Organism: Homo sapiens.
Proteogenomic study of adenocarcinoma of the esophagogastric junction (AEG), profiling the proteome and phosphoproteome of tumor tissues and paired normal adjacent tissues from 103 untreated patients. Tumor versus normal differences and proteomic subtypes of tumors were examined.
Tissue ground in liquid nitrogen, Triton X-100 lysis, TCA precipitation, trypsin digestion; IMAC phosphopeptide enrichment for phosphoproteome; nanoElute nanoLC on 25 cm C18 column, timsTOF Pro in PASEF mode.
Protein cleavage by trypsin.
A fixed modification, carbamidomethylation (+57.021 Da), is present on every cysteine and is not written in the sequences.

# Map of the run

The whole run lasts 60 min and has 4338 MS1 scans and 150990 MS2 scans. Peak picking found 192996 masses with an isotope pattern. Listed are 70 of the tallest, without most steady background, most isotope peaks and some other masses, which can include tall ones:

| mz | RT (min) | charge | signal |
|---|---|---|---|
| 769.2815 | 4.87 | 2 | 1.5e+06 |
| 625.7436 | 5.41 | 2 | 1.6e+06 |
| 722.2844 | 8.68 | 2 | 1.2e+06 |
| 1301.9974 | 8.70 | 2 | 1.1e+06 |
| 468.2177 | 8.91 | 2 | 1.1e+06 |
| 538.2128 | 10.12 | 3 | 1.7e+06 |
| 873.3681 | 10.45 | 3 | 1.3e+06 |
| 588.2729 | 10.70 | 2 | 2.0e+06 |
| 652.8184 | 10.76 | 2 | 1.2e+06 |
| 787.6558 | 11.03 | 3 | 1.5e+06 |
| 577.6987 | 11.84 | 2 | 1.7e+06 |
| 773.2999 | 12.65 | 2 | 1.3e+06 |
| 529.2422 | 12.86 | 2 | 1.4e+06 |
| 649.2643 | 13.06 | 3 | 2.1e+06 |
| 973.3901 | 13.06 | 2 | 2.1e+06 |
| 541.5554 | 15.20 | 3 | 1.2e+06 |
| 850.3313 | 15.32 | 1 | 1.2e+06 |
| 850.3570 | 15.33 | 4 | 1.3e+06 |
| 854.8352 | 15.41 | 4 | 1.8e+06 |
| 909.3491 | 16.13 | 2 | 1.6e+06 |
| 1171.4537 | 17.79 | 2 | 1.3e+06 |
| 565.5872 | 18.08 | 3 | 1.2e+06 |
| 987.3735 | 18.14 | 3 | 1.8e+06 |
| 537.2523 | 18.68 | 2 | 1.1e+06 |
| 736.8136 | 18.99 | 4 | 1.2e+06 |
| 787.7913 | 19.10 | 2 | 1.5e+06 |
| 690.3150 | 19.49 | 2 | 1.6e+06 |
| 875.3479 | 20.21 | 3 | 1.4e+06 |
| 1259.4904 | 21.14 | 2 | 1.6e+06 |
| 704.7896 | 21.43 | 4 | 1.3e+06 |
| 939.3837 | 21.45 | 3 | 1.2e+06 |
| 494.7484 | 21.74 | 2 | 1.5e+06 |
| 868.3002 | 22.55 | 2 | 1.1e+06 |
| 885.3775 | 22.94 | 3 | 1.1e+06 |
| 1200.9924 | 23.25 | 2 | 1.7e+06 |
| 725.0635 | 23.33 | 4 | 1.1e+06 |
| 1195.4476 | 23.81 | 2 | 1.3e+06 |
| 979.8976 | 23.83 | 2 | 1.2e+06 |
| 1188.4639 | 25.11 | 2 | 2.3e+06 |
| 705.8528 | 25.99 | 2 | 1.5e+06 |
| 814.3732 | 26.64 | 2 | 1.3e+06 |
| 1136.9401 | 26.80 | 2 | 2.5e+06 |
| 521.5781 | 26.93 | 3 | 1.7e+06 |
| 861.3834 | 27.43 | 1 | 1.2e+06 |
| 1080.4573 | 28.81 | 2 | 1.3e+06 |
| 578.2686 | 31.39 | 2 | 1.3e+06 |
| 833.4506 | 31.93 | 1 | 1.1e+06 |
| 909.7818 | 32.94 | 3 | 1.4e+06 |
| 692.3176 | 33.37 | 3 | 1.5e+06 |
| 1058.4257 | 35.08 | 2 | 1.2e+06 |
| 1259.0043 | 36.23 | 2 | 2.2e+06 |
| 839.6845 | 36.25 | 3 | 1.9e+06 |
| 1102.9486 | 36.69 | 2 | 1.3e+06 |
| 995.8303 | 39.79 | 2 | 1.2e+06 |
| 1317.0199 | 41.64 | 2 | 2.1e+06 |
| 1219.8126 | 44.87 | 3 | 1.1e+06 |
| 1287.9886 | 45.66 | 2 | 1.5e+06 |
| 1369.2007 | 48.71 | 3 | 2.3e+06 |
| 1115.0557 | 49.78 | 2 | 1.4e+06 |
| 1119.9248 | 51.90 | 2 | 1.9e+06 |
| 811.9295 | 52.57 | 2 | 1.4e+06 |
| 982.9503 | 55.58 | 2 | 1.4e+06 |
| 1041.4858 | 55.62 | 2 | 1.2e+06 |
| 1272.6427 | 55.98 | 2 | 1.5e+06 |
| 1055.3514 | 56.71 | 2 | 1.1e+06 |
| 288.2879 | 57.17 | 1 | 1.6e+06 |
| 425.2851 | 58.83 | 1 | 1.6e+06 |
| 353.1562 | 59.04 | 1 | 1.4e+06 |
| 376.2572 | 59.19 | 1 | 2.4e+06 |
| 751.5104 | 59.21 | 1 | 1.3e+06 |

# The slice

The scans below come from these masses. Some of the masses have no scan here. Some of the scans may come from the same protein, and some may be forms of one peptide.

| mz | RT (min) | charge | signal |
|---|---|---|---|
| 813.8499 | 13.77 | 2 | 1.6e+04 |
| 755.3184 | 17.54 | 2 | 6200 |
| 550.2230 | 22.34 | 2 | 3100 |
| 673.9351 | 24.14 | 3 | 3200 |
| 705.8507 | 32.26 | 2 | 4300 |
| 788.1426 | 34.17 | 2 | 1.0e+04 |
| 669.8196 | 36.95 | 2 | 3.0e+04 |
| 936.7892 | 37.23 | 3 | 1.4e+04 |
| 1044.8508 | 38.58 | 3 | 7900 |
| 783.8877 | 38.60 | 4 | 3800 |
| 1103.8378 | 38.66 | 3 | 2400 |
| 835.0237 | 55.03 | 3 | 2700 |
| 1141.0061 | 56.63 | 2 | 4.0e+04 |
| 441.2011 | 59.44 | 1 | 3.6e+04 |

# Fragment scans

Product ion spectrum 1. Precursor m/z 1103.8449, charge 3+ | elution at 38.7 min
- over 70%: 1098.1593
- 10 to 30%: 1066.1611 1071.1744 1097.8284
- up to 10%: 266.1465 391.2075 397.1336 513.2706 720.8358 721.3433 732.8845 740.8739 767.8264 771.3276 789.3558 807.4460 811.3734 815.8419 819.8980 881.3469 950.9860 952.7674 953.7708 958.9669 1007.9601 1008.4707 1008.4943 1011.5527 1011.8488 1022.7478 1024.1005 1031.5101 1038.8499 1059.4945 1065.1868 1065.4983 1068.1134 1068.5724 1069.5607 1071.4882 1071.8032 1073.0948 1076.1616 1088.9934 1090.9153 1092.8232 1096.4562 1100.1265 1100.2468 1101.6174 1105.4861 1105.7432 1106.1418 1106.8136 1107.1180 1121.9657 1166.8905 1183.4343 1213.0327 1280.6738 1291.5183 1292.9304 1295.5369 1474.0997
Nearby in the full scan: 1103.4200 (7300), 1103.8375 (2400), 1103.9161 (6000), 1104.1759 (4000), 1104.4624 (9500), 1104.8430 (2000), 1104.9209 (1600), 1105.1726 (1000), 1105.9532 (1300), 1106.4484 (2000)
Candidate peptides: unidentified

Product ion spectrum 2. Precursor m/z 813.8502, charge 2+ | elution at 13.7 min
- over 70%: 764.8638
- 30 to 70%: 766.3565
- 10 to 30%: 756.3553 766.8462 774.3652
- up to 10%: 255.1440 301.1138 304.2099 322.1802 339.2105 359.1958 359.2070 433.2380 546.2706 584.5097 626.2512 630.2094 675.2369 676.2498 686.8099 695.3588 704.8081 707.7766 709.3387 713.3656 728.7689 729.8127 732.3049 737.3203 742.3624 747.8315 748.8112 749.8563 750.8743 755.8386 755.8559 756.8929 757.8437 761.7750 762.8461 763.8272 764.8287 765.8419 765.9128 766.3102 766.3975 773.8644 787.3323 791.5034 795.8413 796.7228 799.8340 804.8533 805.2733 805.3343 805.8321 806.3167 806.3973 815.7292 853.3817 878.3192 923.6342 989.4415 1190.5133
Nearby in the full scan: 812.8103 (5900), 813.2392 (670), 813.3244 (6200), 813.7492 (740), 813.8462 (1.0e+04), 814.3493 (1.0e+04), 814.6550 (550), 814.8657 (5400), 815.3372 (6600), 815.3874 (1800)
Candidate peptides:
1) RLS[+79.9663]GGSHSYGGESPR - 70%
2) RLSGGSHS[+79.9663]YGGESPR - 15%
3) another sequence or form - 15%
Positional isomers that this scan does not fully resolve.
Peaks accounted for (top candidate): 255.1440 is y2-NH3, 339.2105 is b3-H3PO4, 359.2070 is y3, 626.2512 is b12-NH3^2, 686.8099 is y14-H3PO4^2, 764.8638 is parent-H3PO4^2, 804.8533 is parent-H2O^2, 805.3343 is parent-NH3^2, 805.8321 is parent-NH3^2 isotope, 989.4415 is y9, 1190.5133 is y12

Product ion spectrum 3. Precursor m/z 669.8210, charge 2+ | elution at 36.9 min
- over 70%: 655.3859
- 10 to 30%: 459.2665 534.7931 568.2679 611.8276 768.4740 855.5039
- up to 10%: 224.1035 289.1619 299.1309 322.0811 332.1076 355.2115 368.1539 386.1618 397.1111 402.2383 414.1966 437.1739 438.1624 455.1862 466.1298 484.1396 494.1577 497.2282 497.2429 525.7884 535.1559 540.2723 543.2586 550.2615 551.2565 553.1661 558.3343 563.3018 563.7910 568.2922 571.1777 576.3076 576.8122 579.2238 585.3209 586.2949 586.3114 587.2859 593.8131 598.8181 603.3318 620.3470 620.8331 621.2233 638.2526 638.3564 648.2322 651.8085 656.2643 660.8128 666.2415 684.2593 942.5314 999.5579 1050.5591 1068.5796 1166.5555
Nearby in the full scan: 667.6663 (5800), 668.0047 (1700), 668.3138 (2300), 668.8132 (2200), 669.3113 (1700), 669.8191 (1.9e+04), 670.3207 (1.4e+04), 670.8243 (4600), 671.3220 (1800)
Candidate peptides:
1) ATS[+79.9663]GSSLPVGINR - 99%
Peaks accounted for: 289.1619 is y2, 299.1309 is b4-H3PO4, 322.0811 is b3-H2O, 397.1111 is b4, 459.2665 is y4, 466.1298 is b5-H2O, 484.1396 is b5, 534.7931 is y11-H3PO4^2, 553.1661 is b6-H2O, 558.3343 is y5, 571.1777 is b6, 585.3209 is y12-H3PO4^2, 620.8331 is parent-H3PO4^2, 638.3564 is y6-NH3, 655.3859 is y6, 656.2643 is a7, 660.8128 is parent-H2O^2, 684.2593 is b7, 768.4740 is y7, 855.5039 is y8, 942.5314 is y9, 999.5579 is y10, 1068.5796 is y11-H3PO4, 1166.5555 is y11

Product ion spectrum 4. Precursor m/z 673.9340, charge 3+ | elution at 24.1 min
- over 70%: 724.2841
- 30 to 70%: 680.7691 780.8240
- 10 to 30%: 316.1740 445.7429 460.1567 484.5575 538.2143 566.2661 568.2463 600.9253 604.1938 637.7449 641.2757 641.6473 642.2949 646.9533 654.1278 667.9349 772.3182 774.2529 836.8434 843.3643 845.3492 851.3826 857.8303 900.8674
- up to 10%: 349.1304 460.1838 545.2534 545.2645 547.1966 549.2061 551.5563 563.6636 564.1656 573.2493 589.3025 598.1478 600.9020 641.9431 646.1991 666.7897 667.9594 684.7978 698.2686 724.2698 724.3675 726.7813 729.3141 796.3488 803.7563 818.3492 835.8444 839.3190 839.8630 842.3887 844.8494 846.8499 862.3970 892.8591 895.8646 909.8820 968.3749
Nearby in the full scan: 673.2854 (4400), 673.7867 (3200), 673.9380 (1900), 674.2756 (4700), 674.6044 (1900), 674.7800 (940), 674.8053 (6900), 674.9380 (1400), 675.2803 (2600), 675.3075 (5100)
Candidate peptides:
1) SDEQLSSLDRDSGQCS[+79.9663]R - 55%
2) SDEQLSSLDRDS[+79.9663]GQCSR - 35%
Positional isomers that this scan does not fully resolve.
Peaks accounted for (top candidate): 545.2534 is a5, 566.2661 is b10^2, 573.2493 is b5, 641.2757 is parent-H3PO4^3, 667.9349 is parent-H2O^3, 680.7691 is y11^2, 724.2841 is y12^2, 729.3141 is b7-H2O, 772.3182 is y13-NH3^2, 774.2529 is y6, 780.8240 is y13^2, 835.8444 is y14-H2O^2, 842.3887 is b8-H2O, 843.3643 is b8-NH3, 844.8494 is y14^2, 900.8674 is y15-NH3^2

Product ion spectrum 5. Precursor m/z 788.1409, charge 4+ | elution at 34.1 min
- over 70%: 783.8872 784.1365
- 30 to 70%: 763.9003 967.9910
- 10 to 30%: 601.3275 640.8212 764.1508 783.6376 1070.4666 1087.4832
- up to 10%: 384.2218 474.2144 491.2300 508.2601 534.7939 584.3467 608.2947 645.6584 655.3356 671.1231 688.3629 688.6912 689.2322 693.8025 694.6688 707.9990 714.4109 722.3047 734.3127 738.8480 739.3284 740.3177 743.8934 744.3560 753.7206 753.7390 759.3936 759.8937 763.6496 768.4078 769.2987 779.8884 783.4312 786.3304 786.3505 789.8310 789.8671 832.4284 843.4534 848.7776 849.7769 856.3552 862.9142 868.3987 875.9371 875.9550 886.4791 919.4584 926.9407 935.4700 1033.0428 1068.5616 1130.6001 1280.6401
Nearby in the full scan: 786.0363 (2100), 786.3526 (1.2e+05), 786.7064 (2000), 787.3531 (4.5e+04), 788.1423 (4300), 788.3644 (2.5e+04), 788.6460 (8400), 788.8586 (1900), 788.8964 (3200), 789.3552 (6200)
Candidate peptides:
1) QGRPS[+79.9663]PTSPVKPSSPASKPDGPAELPLTDR - 65%
2) QGRPSPTS[+79.9663]PVKPSSPASKPDGPAELPLTDR - 20%
3) another sequence or form - 15%
Positional isomers that this scan does not fully resolve.
Peaks accounted for (top candidate): 384.2218 is int(PASK), 508.2601 is b5-H3PO4, 534.7939 is y10^2, 601.3275 is y5, 608.2947 is b11^2, 640.8212 is y12^2, 645.6584 is y19^3, 688.3629 is y20^3, 688.6912 is y20^3 isotope, 694.6688 is b20^3, 714.4109 is y6, 753.7390 is y22^3, 763.6496 is parent-H3PO4^4, 783.6376 is parent-H2O^4, 783.8872 is parent-NH3^4, 784.1365 is parent-NH3^4 isotope, 786.3304 is b7-H2O, 832.4284 is y16^2, 843.4534 is y7, 848.7776 is y25^3, 862.9142 is b17-NH3^2, 875.9550 is y17^2, 886.4791 is b18-H3PO4^2, 919.4584 is y18^2, 926.9407 is b18-NH3^2, 935.4700 is b18^2, 967.9910 is y19^2, 1068.5616 is y10, 1070.4666 is b10-NH3, 1087.4832 is b10, 1280.6401 is y12

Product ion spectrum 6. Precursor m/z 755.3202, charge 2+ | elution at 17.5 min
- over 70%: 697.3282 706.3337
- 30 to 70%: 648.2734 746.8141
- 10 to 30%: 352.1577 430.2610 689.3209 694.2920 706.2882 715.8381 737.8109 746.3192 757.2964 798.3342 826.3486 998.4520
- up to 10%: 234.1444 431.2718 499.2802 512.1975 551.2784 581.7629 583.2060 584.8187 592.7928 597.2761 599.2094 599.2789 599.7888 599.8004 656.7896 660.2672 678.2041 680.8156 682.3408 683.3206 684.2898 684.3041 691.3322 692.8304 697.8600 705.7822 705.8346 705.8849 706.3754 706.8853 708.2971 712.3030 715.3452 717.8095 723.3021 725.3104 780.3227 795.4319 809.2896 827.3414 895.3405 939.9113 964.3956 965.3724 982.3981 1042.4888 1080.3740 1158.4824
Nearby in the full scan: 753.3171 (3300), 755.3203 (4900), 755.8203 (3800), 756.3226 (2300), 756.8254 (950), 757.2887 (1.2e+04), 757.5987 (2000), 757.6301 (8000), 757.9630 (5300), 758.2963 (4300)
Candidate peptides:
1) VDHCSLNSS[+79.9663]PVSK - 90%
2) VDHCSLNS[+79.9663]SPVSK - 5%
Positional isomers that this scan does not fully resolve.
Peaks accounted for (top candidate): 234.1444 is y2, 352.1577 is b3, 430.2610 is y4, 499.2802 is y5-H3PO4, 512.1975 is b4, 599.2789 is y11-H3PO4^2, 648.2734 is y11^2, 656.7896 is y12-H3PO4^2, 684.2898 is y6, 694.2920 is b6-H2O, 705.7822 is y12^2, 706.3337 is parent-H3PO4^2, 712.3030 is b6, 746.3192 is parent-H2O^2, 746.8141 is parent-NH3^2, 780.3227 is y7-H2O, 798.3342 is y7, 826.3486 is b7, 982.3981 is b9-H3PO4, 998.4520 is y9, 1080.3740 is b9, 1158.4824 is y10

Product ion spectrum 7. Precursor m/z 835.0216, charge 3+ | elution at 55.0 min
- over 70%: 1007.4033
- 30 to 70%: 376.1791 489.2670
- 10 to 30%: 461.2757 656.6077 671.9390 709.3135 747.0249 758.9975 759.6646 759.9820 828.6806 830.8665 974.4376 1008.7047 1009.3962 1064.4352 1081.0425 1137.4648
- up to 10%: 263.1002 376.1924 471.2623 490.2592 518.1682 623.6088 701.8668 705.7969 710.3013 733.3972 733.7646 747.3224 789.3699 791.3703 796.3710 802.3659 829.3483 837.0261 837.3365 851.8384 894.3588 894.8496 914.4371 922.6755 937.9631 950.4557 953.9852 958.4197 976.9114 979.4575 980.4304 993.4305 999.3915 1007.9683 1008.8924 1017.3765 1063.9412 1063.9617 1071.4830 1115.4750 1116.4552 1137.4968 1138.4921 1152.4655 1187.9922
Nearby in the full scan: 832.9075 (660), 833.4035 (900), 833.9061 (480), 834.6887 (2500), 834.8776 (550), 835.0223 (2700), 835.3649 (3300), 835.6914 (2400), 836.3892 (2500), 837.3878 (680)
Candidate peptides: not identified

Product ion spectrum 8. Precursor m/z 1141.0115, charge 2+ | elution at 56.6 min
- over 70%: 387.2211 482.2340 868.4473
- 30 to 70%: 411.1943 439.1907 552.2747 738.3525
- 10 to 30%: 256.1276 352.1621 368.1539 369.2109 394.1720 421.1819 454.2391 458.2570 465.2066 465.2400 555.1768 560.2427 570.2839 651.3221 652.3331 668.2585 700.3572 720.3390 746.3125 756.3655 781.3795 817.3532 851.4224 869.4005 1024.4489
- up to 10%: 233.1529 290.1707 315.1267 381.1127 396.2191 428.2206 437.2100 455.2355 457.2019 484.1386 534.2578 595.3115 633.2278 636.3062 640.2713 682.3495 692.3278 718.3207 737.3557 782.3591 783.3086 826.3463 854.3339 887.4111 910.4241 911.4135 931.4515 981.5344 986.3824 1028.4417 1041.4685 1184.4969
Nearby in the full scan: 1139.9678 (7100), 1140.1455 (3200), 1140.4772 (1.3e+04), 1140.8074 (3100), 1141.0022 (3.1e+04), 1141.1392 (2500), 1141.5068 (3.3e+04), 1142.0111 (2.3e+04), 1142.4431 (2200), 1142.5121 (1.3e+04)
Candidate peptides:
1) S[+79.9663]SSAAALWMEEGLPAQNAPGTL - 45%
2) SSS[+79.9663]AAALWMEEGLPAQNAPGTL - 35%
3) SS[+79.9663]SAAALWMEEGLPAQNAPGTL - 15%
Positional isomers that this scan does not fully resolve.
Peaks accounted for (top candidate): 256.1276 is int(PGT), 290.1707 is y3, 315.1267 is b4-H3PO4, 369.2109 is y4-H2O, 387.2211 is y4, 411.1943 is int(PAQN), 457.2019 is b6-H3PO4, 458.2570 is y5, 482.2340 is int(PAQNA), 484.1386 is b5, 555.1768 is b6, 570.2839 is b7-H3PO4, 668.2585 is b7, 682.3495 is y7-H2O, 700.3572 is y7, 756.3655 is b8-H3PO4, 826.3463 is a8, 851.4224 is y9-NH3, 854.3339 is b8, 868.4473 is y9, 887.4111 is b9-H3PO4, 981.5344 is y10

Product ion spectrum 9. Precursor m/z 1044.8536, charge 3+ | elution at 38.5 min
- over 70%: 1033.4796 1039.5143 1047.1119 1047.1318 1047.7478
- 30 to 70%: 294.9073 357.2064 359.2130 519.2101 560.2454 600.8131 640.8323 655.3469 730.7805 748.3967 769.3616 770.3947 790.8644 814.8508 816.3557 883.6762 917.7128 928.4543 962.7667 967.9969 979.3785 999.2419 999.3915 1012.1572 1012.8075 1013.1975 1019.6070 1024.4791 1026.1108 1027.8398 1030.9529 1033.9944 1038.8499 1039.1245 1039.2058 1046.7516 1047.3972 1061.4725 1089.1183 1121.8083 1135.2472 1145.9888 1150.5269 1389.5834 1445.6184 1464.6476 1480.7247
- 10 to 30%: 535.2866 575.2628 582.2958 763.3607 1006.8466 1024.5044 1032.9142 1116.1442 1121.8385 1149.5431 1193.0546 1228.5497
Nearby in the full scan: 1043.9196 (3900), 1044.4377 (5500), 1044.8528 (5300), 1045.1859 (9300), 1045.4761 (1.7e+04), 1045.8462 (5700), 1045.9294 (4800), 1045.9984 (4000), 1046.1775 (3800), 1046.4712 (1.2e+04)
Candidate peptides:
1) [-17.0265]-QGRPS[+79.9663]PTSPVKPSSPASKPDGPAELPLTDR - 35%
2) [-17.0265]-QGRPSPTS[+79.9663]PVKPSSPASKPDGPAELPLTDR - 20%
3) another sequence or form - 45%
Positional isomers that this scan does not fully resolve.
Peaks accounted for (top candidate): 640.8323 is y12^2, 748.3967 is y14^2, 770.3947 is b16-H3PO4^2, 967.9969 is y19^2, 1024.4791 is b20-NH3^2, 1038.8499 is parent-H2O^3

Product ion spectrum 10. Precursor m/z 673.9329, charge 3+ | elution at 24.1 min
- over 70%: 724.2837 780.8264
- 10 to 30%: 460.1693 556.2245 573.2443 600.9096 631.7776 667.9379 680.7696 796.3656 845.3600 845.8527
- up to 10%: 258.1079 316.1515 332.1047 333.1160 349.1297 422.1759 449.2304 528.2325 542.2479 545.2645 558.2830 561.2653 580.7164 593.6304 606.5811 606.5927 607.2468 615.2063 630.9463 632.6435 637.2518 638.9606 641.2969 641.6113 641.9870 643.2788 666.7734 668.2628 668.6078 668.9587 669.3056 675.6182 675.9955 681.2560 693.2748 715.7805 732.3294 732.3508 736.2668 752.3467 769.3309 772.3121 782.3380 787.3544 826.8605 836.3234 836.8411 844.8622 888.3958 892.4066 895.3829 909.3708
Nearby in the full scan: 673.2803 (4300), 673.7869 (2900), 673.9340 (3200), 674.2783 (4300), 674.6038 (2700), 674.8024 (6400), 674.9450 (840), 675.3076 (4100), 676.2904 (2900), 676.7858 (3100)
Candidate peptides:
1) SDEQLSSLDRDS[+79.9663]GQCSR - 75%
2) SDEQLSSLDRDSGQCS[+79.9663]R - 20%
Positional isomers that this scan does not fully resolve.
Peaks accounted for (top candidate): 258.1079 is int(EQ), 316.1515 is int(SLD), 332.1047 is b3, 422.1759 is y3, 460.1693 is b4, 556.2245 is b5-NH3, 573.2443 is b5, 580.7164 is y9^2, 631.7776 is y11-H3PO4^2, 637.2518 is y10^2, 667.9379 is parent-H2O^3, 668.2628 is parent-NH3^3, 680.7696 is y11^2, 715.7805 is y12-NH3^2, 724.2837 is y12^2, 772.3121 is y13-NH3^2, 780.8264 is y13^2, 844.8622 is y14^2, 845.3600 is y14^2 isotope, 909.3708 is y15^2

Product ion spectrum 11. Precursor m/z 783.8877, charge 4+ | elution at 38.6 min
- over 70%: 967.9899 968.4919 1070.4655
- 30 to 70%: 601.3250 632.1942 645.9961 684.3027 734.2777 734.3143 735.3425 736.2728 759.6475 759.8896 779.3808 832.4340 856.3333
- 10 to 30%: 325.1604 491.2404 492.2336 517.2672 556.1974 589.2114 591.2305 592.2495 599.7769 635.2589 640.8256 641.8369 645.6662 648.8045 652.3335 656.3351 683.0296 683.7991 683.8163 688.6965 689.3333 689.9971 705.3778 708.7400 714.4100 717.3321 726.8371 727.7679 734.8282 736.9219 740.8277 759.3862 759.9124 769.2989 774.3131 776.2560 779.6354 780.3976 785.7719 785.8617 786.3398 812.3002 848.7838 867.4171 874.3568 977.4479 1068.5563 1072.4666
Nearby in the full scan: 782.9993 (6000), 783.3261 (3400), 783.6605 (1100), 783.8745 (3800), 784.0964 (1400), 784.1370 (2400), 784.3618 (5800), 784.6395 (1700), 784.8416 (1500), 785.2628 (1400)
Candidate peptides:
1) [-17.0265]-QGRPS[+79.9663]PTSPVKPSSPASKPDGPAELPLTDR - 90%
Peaks accounted for: 325.1604 is b3, 491.2404 is b5-H3PO4, 589.2114 is b5, 599.7769 is b11^2, 601.3250 is y5, 640.8256 is y12^2, 645.6662 is y19^3, 645.9961 is y19^3 isotope, 689.3333 is b7-H3PO4, 714.4100 is y6, 726.8371 is b14-NH3^2, 735.3425 is b14^2, 759.3862 is parent-H3PO4^4, 769.2989 is b7-H2O, 779.3808 is parent-H2O^4, 779.6354 is parent-NH3^4, 832.4340 is y16^2, 848.7838 is y25^3, 856.3333 is b8-H2O, 874.3568 is b8, 967.9899 is y19^2, 968.4919 is y19^2 isotope, 1068.5563 is y10, 1070.4655 is b10

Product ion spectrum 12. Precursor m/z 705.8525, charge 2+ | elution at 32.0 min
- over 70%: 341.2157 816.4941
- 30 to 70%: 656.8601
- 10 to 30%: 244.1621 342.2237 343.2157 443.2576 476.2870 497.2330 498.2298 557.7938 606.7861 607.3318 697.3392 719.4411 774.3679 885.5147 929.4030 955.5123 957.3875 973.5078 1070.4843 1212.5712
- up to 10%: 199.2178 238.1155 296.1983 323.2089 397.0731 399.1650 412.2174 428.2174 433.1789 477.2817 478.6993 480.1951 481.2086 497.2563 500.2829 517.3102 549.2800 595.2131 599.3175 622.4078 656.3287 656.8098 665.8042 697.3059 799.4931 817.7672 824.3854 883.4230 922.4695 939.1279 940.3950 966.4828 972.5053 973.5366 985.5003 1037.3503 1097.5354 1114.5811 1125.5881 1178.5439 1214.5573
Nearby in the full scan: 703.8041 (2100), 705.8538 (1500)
Candidate peptides:
1) VVDNS[+79.9663]PPPALPPK - 99%
Peaks accounted for: 244.1621 is y2, 323.2089 is y3-H2O, 341.2157 is y3, 397.0731 is int(DNS[+79.9663]), 428.2174 is b4, 443.2576 is y9-H3PO4^2, 476.2870 is int(PPPAL), 497.2330 is b5-H3PO4, 500.2829 is y10-H3PO4^2, 549.2800 is y10^2, 557.7938 is y11-H3PO4^2, 595.2131 is b5, 606.7861 is y11^2, 607.3318 is y12-H3PO4^2, 656.3287 is y12^2, 656.8601 is parent-H3PO4^2, 697.3392 is parent-NH3^2, 719.4411 is y7, 816.4941 is y8, 885.5147 is y9-H3PO4, 940.3950 is b9-NH3, 966.4828 is y9-NH3, 972.5053 is b10-H3PO4, 1070.4843 is b10, 1097.5354 is y10, 1114.5811 is y11-H3PO4, 1212.5712 is y11

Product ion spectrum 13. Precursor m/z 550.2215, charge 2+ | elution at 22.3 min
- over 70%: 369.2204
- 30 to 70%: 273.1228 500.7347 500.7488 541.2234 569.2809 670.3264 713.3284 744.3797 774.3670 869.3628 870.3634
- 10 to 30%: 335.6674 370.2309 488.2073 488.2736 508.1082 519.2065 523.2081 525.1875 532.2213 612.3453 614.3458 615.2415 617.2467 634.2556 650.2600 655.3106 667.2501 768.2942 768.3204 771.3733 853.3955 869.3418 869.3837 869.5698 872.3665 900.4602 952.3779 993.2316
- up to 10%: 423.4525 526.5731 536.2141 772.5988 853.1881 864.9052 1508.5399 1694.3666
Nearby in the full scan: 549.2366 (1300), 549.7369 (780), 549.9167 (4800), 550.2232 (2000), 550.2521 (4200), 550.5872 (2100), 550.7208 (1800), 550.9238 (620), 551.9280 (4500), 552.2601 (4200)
Candidate peptides:
1) TETTMS[+79.9663]PPR - 99%
Peaks accounted for: 335.6674 is y6-H3PO4^2, 369.2204 is y3, 519.2065 is y4-NH3, 536.2141 is y4, 541.2234 is parent-H2O^2, 569.2809 is y5-H3PO4, 667.2501 is y5, 670.3264 is y6-H3PO4, 768.3204 is y6, 771.3733 is y7-H3PO4, 869.3628 is y7

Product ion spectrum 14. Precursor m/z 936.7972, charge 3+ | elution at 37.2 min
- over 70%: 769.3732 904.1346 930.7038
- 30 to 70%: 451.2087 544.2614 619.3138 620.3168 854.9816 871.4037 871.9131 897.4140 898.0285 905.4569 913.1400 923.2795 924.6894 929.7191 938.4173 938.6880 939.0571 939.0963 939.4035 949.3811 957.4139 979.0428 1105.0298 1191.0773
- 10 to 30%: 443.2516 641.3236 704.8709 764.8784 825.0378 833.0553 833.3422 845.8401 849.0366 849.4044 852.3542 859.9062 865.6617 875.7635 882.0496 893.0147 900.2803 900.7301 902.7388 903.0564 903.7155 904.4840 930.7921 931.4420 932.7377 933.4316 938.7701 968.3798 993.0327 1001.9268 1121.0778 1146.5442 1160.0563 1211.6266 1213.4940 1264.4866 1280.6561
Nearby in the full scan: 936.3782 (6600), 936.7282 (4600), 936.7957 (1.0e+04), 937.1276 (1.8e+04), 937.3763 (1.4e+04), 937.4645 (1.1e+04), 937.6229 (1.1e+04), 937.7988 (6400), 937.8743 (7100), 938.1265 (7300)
Candidate peptides:
1) PSPTS[+79.9663]PVKPSSPASKPDGPAELPLTDR - 25%
2) PS[+79.9663]PTSPVKPSSPASKPDGPAELPLTDR - 20%
3) PSPTSPVKPSS[+79.9663]PASKPDGPAELPLTDR - 5%
4) another sequence or form - 50%
Positional isomers that this scan does not fully resolve.
Peaks accounted for (top candidate): 704.8709 is y13^2, 764.8784 is b15^2, 904.1346 is parent-H3PO4^3, 930.7921 is parent-H2O^3, 1121.0778 is y22-H2O^2, 1280.6561 is y12

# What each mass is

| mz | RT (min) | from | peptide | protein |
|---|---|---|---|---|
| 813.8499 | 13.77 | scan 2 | RLS[+79.9663]GGSHSYGGESPR (uncertain) | RAPGEF1, if the peptide is right |
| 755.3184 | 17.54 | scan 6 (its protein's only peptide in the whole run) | VDHCSLNSS[+79.9663]PVSK (site uncertain) | CELF1 (rests on one peptide) |
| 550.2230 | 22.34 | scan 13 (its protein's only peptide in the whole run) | TETTMS[+79.9663]PPR | ZNF646 (rests on one peptide) |
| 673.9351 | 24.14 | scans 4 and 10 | SDEQLSSLDRDS[+79.9663]GQCSR (site uncertain) | RAPGEF1 |
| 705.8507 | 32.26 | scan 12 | VVDNS[+79.9663]PPPALPPK | RAPGEF1 |
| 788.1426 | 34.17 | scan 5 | QGRPS[+79.9663]PTSPVKPSSPASKPDGPAELPLTDR (site uncertain) | RAPGEF1 |
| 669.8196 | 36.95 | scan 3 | ATS[+79.9663]GSSLPVGINR | RAPGEF1 |
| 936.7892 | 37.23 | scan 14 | PSPTS[+79.9663]PVKPSSPASKPDGPAELPLTDR (only a guess) | RAPGEF1, if the peptide is right |
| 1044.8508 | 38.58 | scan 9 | [-17.0265]-QGRPS[+79.9663]PTSPVKPSSPASKPDGPAELPLTDR (only a guess) | RAPGEF1, if the peptide is right |
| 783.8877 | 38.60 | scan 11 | [-17.0265]-QGRPS[+79.9663]PTSPVKPSSPASKPDGPAELPLTDR | RAPGEF1 |
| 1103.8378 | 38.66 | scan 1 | unlabelled | - |
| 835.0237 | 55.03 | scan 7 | unlabelled | - |
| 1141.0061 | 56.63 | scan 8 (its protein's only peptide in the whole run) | S[+79.9663]SSAAALWMEEGLPAQNAPGTL (site uncertain) | ENTPD4 (rests on one peptide) |
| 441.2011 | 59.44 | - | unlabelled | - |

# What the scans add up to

- Scans 3, 4, 5, 10, 11 and 12: 4 peptides of Rap guanine nucleotide exchange factor 1 (RAPGEF1, Q13905). These scans cover residues 210-239, 277-289, 309-321 and 360-376 of its 1077 residues. Scans 2, 9 and 14 may belong here too.